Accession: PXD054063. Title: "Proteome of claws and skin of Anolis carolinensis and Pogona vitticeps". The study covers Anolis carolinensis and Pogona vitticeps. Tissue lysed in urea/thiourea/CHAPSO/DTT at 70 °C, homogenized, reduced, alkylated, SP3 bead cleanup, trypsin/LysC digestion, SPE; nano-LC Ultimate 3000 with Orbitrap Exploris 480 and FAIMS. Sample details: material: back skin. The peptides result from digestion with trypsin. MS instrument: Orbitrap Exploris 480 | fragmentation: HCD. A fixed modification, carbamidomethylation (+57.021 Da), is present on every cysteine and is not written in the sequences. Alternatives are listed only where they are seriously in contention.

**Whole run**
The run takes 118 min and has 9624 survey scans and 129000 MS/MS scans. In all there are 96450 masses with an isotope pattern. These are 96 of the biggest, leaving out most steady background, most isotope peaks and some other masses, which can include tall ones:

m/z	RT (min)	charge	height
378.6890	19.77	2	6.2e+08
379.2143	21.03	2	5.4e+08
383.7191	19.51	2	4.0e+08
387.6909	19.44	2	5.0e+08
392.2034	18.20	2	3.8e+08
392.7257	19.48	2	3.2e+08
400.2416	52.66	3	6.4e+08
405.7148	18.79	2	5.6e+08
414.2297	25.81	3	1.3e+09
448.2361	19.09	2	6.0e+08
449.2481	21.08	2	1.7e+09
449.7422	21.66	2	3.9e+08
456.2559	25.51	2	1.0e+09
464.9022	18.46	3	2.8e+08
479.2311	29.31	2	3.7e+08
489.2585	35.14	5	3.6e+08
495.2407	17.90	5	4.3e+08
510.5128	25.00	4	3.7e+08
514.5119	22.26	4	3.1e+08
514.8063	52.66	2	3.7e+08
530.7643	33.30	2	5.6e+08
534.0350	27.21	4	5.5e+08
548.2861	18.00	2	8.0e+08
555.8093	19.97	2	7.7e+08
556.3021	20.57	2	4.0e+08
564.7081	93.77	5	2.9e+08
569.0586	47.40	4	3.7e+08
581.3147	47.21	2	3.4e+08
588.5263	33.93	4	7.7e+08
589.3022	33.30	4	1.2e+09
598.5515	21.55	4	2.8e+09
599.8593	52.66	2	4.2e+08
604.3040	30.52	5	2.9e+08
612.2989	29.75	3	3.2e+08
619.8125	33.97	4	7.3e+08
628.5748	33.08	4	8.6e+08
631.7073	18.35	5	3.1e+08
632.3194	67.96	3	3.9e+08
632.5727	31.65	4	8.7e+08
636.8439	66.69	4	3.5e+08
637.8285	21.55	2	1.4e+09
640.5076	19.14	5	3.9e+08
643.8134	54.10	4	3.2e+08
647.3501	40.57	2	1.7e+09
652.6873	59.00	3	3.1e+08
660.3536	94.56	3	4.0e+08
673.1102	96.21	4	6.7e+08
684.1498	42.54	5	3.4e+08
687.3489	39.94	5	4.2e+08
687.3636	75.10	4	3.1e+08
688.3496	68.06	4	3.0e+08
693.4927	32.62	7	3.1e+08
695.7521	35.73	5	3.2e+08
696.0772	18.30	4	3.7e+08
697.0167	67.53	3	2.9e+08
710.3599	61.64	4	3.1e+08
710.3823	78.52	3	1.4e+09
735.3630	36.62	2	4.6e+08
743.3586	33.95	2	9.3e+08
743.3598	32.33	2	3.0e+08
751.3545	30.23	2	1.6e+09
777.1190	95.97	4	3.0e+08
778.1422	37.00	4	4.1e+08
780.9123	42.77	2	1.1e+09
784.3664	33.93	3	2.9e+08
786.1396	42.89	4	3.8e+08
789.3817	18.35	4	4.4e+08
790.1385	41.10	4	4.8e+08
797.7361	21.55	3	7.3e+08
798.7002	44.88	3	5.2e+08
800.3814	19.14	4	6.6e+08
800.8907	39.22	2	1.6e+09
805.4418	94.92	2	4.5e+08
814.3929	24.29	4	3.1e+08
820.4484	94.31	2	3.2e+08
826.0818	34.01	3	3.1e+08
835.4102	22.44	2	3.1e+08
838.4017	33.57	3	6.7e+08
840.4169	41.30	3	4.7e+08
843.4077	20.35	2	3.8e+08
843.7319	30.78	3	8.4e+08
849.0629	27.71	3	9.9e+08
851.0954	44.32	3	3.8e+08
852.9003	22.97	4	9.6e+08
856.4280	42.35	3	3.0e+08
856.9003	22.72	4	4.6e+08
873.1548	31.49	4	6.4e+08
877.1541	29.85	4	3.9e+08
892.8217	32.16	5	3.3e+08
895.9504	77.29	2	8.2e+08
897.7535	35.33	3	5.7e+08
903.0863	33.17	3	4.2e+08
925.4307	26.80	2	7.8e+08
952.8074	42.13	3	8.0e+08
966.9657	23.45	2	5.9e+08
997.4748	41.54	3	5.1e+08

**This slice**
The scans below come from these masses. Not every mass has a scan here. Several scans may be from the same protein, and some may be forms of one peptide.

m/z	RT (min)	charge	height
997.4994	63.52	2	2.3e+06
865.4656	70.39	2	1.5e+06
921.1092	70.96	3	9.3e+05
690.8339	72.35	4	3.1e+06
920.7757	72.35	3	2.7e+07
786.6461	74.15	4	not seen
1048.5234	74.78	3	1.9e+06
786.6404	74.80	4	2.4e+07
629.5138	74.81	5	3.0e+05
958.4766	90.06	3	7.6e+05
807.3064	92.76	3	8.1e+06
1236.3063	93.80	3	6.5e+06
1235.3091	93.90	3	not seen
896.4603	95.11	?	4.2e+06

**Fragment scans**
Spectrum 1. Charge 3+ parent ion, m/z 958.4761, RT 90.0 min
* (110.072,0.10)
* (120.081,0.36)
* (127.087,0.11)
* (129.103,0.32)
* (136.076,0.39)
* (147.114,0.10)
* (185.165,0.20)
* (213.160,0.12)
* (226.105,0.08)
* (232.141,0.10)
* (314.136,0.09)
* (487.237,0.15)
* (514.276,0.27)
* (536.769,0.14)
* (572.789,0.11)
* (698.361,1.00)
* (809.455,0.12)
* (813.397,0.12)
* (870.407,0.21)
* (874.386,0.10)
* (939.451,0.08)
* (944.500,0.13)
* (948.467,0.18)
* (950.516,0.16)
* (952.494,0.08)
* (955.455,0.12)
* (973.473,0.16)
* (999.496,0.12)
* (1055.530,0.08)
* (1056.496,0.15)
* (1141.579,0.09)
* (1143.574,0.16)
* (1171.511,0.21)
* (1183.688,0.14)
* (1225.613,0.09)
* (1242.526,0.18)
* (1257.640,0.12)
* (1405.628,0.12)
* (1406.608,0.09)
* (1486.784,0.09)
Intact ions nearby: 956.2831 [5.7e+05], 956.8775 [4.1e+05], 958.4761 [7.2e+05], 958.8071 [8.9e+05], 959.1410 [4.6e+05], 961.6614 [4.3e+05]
Candidates:
1) LVPDTPYSVNVVALYADGEGDPSPGQGR | very likely, 90%
Marked peaks:
698.361,y7
136.076,imm Y
514.276,y5
1171.511,y12
870.407,y9
185.165,a2
1242.526,y13
213.160,b2
813.397,y8
232.141,y2
314.136,int. PDT

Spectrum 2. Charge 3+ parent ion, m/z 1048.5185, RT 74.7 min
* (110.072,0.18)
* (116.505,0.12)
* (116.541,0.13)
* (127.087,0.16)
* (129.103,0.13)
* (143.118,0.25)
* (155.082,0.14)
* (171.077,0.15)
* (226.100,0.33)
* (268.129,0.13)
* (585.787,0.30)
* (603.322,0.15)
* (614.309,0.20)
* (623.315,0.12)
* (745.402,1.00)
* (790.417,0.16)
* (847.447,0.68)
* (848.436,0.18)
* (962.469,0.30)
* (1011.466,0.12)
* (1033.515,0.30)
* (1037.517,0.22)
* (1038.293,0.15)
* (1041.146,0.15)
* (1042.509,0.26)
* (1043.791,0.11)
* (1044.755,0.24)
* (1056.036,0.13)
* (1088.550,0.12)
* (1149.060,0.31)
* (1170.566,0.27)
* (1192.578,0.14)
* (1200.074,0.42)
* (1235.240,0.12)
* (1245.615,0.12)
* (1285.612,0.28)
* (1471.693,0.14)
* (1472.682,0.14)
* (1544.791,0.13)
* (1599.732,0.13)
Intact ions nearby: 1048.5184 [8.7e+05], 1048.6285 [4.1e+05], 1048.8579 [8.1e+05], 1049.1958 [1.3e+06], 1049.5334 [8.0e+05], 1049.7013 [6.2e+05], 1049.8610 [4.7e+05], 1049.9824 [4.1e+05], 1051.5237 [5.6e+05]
Candidates:
1) NIRVFDPTTNSLSVQWDHADGPVQQYR | very likely, 90%
Marked peaks:
745.402,b6
847.447,y7
1200.074,y21^2
1149.060,b20^2
1033.515,y9
585.787,y10^2
962.469,y8
1285.612,y11
1170.566,y10
1042.509,prec-H2O^3
614.309,b11-H2O^2
110.072,imm H
790.417,y6
127.087,int. GP-CO
155.082,int. GP
1471.693,y12
1056.036,b18^2
1544.791,b14
1599.732,y13
623.315,b11^2
1245.615,b11

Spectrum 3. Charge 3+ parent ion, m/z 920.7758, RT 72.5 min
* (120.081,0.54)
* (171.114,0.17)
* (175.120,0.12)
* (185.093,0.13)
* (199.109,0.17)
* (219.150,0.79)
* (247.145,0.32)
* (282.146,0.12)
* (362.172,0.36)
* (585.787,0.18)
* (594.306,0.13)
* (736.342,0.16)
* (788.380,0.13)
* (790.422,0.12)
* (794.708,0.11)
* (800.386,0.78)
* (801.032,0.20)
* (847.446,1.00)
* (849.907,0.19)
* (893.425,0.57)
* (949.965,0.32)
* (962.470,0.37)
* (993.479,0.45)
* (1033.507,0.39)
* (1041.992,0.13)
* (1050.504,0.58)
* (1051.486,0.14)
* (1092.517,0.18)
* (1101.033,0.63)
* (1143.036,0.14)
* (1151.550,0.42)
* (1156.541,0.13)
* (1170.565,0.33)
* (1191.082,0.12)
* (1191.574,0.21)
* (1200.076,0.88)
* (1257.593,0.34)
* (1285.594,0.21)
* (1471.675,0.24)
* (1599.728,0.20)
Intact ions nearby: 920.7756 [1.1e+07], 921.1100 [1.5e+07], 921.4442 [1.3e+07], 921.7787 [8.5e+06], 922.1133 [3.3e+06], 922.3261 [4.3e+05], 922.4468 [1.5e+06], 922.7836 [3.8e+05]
Against scan 2, the neutral mass is about 383.23 Da lighter. Recurring here: scan 2's y8, y9, y10, y10^2, y11, y12, y13 and y21^2. Shifted by that mass: that scan's b6 to 362.172 (b3 here).
Candidates:
1) VFDPTTNSLSVQWDHADGPVQQYR | near certain, 99%
Marked peaks:
847.446,y7
1200.076,y21^2
219.150,a2
800.386,y21^3
1101.033,y19^2
1050.504,y18^2
893.425,y15^2
120.081,imm F
993.479,y17^2
1151.550,y20^2
1033.507,y9
962.470,y8
362.172,b3
1257.593,y22^2
1170.565,y10
949.965,y16^2
247.145,b2
1471.675,y12
1285.594,y11
1191.574,y21-NH3^2
1599.728,y13
849.907,y14^2
585.787,y10^2
1092.517,y19-NH3^2
199.109,int. PT
171.114,int. PT-CO
736.342,y12^2
1143.036,y20-NH3^2
594.306,y4
1041.992,y18-NH3^2
175.120,y1
1191.082,y21-H2O^2
790.422,y6

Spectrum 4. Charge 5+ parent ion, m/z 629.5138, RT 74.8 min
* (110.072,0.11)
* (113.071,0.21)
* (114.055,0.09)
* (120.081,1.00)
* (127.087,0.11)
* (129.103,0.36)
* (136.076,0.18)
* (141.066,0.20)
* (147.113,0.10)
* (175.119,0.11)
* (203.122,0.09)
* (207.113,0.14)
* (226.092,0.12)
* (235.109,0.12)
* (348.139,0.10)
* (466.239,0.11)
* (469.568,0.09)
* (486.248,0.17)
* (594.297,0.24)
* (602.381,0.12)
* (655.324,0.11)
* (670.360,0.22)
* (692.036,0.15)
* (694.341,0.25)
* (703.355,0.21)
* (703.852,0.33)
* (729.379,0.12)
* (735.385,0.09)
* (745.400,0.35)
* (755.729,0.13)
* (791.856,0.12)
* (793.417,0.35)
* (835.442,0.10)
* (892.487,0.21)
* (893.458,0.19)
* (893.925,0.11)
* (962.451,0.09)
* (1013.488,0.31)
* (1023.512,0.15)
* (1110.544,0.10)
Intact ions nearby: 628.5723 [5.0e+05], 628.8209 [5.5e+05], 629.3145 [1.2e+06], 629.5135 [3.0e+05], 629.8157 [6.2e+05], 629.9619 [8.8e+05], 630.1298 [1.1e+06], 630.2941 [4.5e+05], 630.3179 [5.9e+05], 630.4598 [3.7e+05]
Against scan 3, this peptide measures about 383.23 Da heavier. Recurring here: scan 3's y1, y4 and y8. Shifted by that mass: scan 3's b3 to 745.400 (b6 here).
Candidates:
1) NIRVFDPTTNSLSVQWDHADGPVQQYR | toss-up, 60%
Marked peaks:
120.081,imm F
745.400,b6
594.297,y4
136.076,imm Y
791.856,y13-NH3^2
466.239,y3
175.119,y1
110.072,imm H
962.451,y8

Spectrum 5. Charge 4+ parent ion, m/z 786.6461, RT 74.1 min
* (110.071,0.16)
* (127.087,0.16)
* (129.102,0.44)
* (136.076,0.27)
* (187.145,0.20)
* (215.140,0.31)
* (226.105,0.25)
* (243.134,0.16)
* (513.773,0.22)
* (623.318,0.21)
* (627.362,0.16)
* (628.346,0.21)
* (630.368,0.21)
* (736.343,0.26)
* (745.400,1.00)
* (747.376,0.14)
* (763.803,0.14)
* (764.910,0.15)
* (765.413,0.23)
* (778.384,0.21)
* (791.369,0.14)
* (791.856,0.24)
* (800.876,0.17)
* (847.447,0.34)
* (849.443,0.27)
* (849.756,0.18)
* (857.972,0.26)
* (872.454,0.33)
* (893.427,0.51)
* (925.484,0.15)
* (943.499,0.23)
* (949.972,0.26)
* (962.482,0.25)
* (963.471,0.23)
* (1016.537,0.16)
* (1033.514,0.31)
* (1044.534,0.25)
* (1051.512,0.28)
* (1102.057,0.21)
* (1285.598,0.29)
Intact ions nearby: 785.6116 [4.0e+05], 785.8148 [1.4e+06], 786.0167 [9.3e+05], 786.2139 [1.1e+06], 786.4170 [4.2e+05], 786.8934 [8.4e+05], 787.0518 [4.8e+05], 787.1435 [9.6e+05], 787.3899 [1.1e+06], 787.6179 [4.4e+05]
The same neutral mass as scan 2, in a different charge state. The peaks in common include scan 2's b6, b11^2, y7, y8, y9 and y11.
Candidates:
1) NIRVFDPTTNSLSVQWDHADGPVQQYR | very likely, 90%
Marked peaks:
745.400,b6
893.427,y15^2
847.447,y7
1033.514,y9
1285.598,y11
136.076,imm Y
949.972,y16^2
736.343,y12^2
962.482,y8
1044.534,b9
791.856,y13-NH3^2
943.499,b8
513.773,b9-H2O^2
623.318,b11^2
630.368,b5
110.071,imm H
925.484,b8-H2O
791.369,y13-H2O^2

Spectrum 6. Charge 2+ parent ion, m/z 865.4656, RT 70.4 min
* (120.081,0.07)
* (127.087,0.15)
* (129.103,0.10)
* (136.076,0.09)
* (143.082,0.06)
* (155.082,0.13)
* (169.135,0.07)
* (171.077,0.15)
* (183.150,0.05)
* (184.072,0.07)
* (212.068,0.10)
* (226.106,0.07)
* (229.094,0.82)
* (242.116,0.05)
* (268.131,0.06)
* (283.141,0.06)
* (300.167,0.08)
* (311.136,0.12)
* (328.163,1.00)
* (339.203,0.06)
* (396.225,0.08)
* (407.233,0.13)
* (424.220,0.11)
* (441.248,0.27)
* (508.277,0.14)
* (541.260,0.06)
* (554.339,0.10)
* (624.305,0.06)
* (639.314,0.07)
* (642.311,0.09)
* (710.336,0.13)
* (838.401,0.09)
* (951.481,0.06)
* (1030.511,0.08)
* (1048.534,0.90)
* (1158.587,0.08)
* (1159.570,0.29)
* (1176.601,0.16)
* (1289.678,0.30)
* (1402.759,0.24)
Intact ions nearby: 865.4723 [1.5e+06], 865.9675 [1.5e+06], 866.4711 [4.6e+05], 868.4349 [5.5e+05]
Candidates:
1) NNVLLQPLQSDTPYK | near certain, 99%
Marked peaks:
328.163,b3
1048.534,y9
229.094,b2
1289.678,y11
1159.570,y10-NH3
441.248,b4
1402.759,y12
1176.601,y10
508.277,y4
710.336,y6
407.233,y3
311.136,b3-NH3
424.220,b4-NH3
129.103,y1-H2O
554.339,b5
212.068,b2-NH3
838.401,y7
136.076,imm Y
642.311,int. PLQSDT
1030.511,y9-H2O
1158.587,y10-H2O
300.167,a3
541.260,int. PLQSD
339.203,int. LQP
951.481,y8

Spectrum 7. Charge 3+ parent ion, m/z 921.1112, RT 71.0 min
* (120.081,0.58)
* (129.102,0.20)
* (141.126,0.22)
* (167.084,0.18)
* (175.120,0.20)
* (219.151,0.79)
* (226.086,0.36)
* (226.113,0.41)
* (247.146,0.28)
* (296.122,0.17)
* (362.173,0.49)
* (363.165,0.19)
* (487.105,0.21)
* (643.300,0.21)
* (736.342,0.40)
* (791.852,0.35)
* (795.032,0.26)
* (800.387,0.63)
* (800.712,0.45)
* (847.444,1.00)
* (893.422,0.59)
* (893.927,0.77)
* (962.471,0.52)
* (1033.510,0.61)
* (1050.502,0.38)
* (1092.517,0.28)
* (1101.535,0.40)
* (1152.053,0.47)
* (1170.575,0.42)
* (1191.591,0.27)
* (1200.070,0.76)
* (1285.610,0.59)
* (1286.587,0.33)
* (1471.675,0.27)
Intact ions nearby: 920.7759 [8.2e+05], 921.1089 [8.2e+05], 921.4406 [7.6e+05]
Candidates:
1) VFDPTTNSLSVQWDHADGPVQQYR at M+1 | very likely, 90%
Marked peaks:
847.444,y7
219.151,a2
893.927,y15^2+i
1200.070,y21^2
800.387,y21^3
1033.510,y9
893.422,y15^2
1285.610,y11
120.081,imm F
962.471,y8
362.173,b3
1170.575,y10
736.342,y12^2
1050.502,y18^2
791.852,y13-NH3^2
247.146,b2
1092.517,y19-NH3^2
1471.675,y12
643.300,y11^2
175.120,y1

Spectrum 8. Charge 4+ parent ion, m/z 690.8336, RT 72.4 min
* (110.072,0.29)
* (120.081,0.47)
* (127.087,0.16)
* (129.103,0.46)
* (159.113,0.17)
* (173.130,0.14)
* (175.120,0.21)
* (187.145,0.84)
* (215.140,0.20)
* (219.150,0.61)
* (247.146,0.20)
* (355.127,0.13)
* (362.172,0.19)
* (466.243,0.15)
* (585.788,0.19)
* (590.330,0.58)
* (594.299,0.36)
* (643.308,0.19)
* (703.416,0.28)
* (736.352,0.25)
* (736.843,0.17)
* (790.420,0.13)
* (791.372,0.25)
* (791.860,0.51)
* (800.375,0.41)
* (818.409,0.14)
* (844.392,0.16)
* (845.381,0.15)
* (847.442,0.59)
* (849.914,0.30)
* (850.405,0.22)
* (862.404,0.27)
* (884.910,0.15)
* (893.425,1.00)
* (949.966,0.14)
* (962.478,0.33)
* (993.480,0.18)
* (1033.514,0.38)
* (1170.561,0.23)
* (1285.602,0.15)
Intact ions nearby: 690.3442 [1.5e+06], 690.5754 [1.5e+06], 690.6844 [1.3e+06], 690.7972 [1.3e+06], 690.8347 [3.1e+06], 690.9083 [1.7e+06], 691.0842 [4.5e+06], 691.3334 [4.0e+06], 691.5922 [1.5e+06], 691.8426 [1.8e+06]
The same neutral mass as scan 3, in a different charge state and at about the same time. Recurring here: that scan's y10, y10^2, y11, y12^2, y14^2, y15^2, y16^2 and y17^2.
Candidates:
1) VFDPTTNSLSVQWDHADGPVQQYR | near certain, 99%
Marked peaks:
893.425,y15^2
219.150,a2
847.442,y7
791.860,y13-NH3^2
120.081,imm F
800.375,y13^2
1033.514,y9
594.299,y4
962.478,y8
849.914,y14^2
110.072,imm H
862.404,b8
791.372,y13-H2O^2
736.352,y12^2
1170.561,y10
175.120,y1
247.146,b2
362.172,b3
643.308,y11^2
585.788,y10^2
993.480,y17^2
844.392,b8-H2O
466.243,y3
845.381,b8-NH3
1285.602,y11
884.910,y15-NH3^2
949.966,y16^2
790.420,y6

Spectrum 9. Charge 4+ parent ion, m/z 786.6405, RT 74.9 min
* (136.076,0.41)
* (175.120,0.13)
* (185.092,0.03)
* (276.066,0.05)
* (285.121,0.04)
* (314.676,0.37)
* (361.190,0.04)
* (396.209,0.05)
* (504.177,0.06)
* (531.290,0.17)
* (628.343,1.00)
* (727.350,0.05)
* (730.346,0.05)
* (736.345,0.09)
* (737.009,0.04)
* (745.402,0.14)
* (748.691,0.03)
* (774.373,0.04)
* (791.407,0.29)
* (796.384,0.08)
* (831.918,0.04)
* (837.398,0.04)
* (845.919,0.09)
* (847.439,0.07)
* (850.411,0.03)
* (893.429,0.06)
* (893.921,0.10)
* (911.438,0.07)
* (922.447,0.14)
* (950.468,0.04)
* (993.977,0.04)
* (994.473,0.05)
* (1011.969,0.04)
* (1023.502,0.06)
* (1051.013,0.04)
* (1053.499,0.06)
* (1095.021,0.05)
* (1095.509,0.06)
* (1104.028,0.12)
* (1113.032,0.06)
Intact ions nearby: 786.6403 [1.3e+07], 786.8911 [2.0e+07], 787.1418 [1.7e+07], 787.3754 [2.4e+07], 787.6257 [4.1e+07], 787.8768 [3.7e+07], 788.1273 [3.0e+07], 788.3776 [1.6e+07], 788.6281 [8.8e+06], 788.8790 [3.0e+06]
The same precursor as scan 5. The peaks in common include scan 5's b6, y7, y12^2 and y15^2.
Candidates:
1) NIRVFDPTTNSLSVQWDHADGPVQQYR | toss-up, 60%
Marked peaks:
136.076,imm Y
745.402,b6
175.120,y1
736.345,y12^2
847.439,y7
893.429,y15^2
727.350,y12-H2O^2

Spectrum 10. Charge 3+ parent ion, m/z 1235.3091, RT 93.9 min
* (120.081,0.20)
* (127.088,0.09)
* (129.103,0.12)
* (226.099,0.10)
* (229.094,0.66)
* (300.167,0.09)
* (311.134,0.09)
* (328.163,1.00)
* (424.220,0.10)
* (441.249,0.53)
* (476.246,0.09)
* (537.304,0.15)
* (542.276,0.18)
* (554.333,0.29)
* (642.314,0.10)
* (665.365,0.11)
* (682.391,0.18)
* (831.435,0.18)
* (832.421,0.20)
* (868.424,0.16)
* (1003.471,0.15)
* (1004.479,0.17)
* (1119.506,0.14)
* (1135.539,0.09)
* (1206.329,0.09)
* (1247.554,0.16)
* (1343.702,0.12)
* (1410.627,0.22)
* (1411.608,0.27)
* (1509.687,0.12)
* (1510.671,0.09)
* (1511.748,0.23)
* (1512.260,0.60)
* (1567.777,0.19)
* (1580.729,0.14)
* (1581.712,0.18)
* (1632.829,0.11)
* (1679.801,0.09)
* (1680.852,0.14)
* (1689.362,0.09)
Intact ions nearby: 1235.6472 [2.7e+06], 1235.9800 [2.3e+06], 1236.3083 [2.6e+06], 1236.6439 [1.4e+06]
Relative to scan 6, the neutral mass is about 1973.99 Da heavier. Recurring here: that scan's b2, b3, b4 and b5.
Candidates:
1) NNVLLQPLQSDTPYKITVVAVYEDGDGGQLTGNGK | very likely, 90%
Marked peaks:
328.163,b3
229.094,b2
1512.260,y29^2+i
441.249,b4
554.333,b5
1511.748,y29^2
1410.627,y14
831.435,y9
682.391,b6
1247.554,y13
537.304,b5-NH3
1580.729,y16
129.103,y1-H2O
1509.687,y15
665.365,b6-NH3
424.220,b4-NH3
642.314,int. PLQSDT
1679.801,y17
476.246,y5
300.167,a3
311.134,b3-NH3

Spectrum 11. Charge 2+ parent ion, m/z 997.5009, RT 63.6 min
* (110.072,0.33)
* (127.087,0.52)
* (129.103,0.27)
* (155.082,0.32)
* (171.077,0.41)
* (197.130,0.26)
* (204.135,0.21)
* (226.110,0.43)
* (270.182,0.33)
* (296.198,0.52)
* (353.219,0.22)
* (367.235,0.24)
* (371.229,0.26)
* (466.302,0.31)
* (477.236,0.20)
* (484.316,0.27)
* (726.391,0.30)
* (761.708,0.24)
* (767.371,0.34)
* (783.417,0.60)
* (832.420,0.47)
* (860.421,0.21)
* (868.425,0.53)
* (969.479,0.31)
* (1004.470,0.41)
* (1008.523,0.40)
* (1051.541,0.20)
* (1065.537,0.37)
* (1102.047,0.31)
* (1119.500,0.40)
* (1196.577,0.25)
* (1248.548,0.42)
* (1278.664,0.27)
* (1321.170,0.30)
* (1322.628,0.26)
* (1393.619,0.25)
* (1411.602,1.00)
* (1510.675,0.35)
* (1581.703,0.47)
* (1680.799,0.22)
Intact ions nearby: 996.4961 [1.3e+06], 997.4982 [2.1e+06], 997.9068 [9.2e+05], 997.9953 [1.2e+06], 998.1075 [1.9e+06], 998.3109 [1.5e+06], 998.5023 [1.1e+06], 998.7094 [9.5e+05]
Candidates:
1) ITVVAVYEDGDGGQLTGN(+0.98)GK | very likely, 85%
Marked peaks:
1411.602,y14
296.198,b3-H2O
832.420,y9
1581.703,y16
1248.548,y13
1004.470,y11
1119.500,y12
1510.675,y15
270.182,int. VVA
466.302,b5-H2O
129.103,y1-H2O
484.316,b5
197.130,b2-H2O
371.229,int. TVVA
1680.799,y17
204.135,y2
477.236,y5

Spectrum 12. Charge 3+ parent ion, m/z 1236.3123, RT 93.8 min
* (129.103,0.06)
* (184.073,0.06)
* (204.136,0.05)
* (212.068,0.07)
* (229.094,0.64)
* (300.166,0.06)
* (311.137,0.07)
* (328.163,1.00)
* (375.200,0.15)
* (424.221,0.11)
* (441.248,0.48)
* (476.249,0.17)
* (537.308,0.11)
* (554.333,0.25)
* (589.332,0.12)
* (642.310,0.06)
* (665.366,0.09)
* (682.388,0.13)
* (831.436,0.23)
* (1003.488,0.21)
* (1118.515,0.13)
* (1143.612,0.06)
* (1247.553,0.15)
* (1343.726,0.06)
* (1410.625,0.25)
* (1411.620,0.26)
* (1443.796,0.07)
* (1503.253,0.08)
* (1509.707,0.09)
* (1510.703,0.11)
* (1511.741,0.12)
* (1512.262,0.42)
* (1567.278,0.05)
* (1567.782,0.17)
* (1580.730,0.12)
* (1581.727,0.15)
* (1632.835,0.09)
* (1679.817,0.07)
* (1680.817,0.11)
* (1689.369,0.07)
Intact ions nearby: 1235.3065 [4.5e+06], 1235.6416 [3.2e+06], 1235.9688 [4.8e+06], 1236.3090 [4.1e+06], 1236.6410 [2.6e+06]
Candidates:
1) NNVLLQPLQ(+0.98)SDTPYKITVVAVYEDGDGGQLTGNGK at M+2 | likely, 65%
2) NNVLLQPLQSDTPYKITVVAVYEDGDGGQLTGNGK at M+3 | long shot, 25%
The 1 Da shift has two readings: isotope or deamidation.
Marked peaks for the leading candidate:
328.163,b3
229.094,b2
441.248,b4
1512.262,y29^2
1411.620,y14+i
1410.625,y14
554.333,b5
831.436,y9
1003.488,y11
476.249,y5
1567.782,b14-NH3
1581.727,y16+i
375.200,y4
1247.553,y13
682.388,b6
1118.515,y12
589.332,y6
1580.730,y16
537.308,b5-NH3
424.221,b4-NH3
665.366,b6-NH3
1632.835,y31^2
1503.253,y29-H2O^2
212.068,b2-NH3
311.137,b3-NH3
1689.369,y32^2
300.166,a3
129.103,y1-H2O
204.136,y2
1567.278,y30-H2O^2

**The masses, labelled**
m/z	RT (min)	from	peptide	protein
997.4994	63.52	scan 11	ITVVAVYEDGDGGQLTGN(+0.98)GK	COL12A1
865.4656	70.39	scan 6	NNVLLQPLQSDTPYK	COL12A1
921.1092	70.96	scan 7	VFDPTTNSLSVQWDHADGPVQQYR at M+1	COL12A1
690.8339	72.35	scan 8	VFDPTTNSLSVQWDHADGPVQQYR	COL12A1
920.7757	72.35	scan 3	VFDPTTNSLSVQWDHADGPVQQYR	COL12A1
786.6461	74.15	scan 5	NIRVFDPTTNSLSVQWDHADGPVQQYR	COL12A1
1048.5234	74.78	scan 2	NIRVFDPTTNSLSVQWDHADGPVQQYR	COL12A1
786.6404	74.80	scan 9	NIRVFDPTTNSLSVQWDHADGPVQQYR (uncertain)	COL12A1, if the peptide is right
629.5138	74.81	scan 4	NIRVFDPTTNSLSVQWDHADGPVQQYR (uncertain)	COL12A1, if the peptide is right
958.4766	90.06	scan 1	LVPDTPYSVNVVALYADGEGDPSPGQGR	COL12A1
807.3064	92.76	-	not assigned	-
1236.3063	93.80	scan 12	NNVLLQPLQ(+0.98)SDTPYKITVVAVYEDGDGGQLTGNGK at M+2 (uncertain)	COL12A1
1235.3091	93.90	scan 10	NNVLLQPLQSDTPYKITVVAVYEDGDGGQLTGNGK	COL12A1
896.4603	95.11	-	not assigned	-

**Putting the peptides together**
- Scans 1, 2, 3, 5, 6, 7, 8, 10, 11 and 12: 6 peptides of Collagen alpha-1(XII) chain isoform X1 (COL12A1, A0ABM5GDJ7). These scans cover residues 1998-2025, 2034-2060 and 2082-2116 of its 3124 residues. Scans 4 and 9 may belong here too.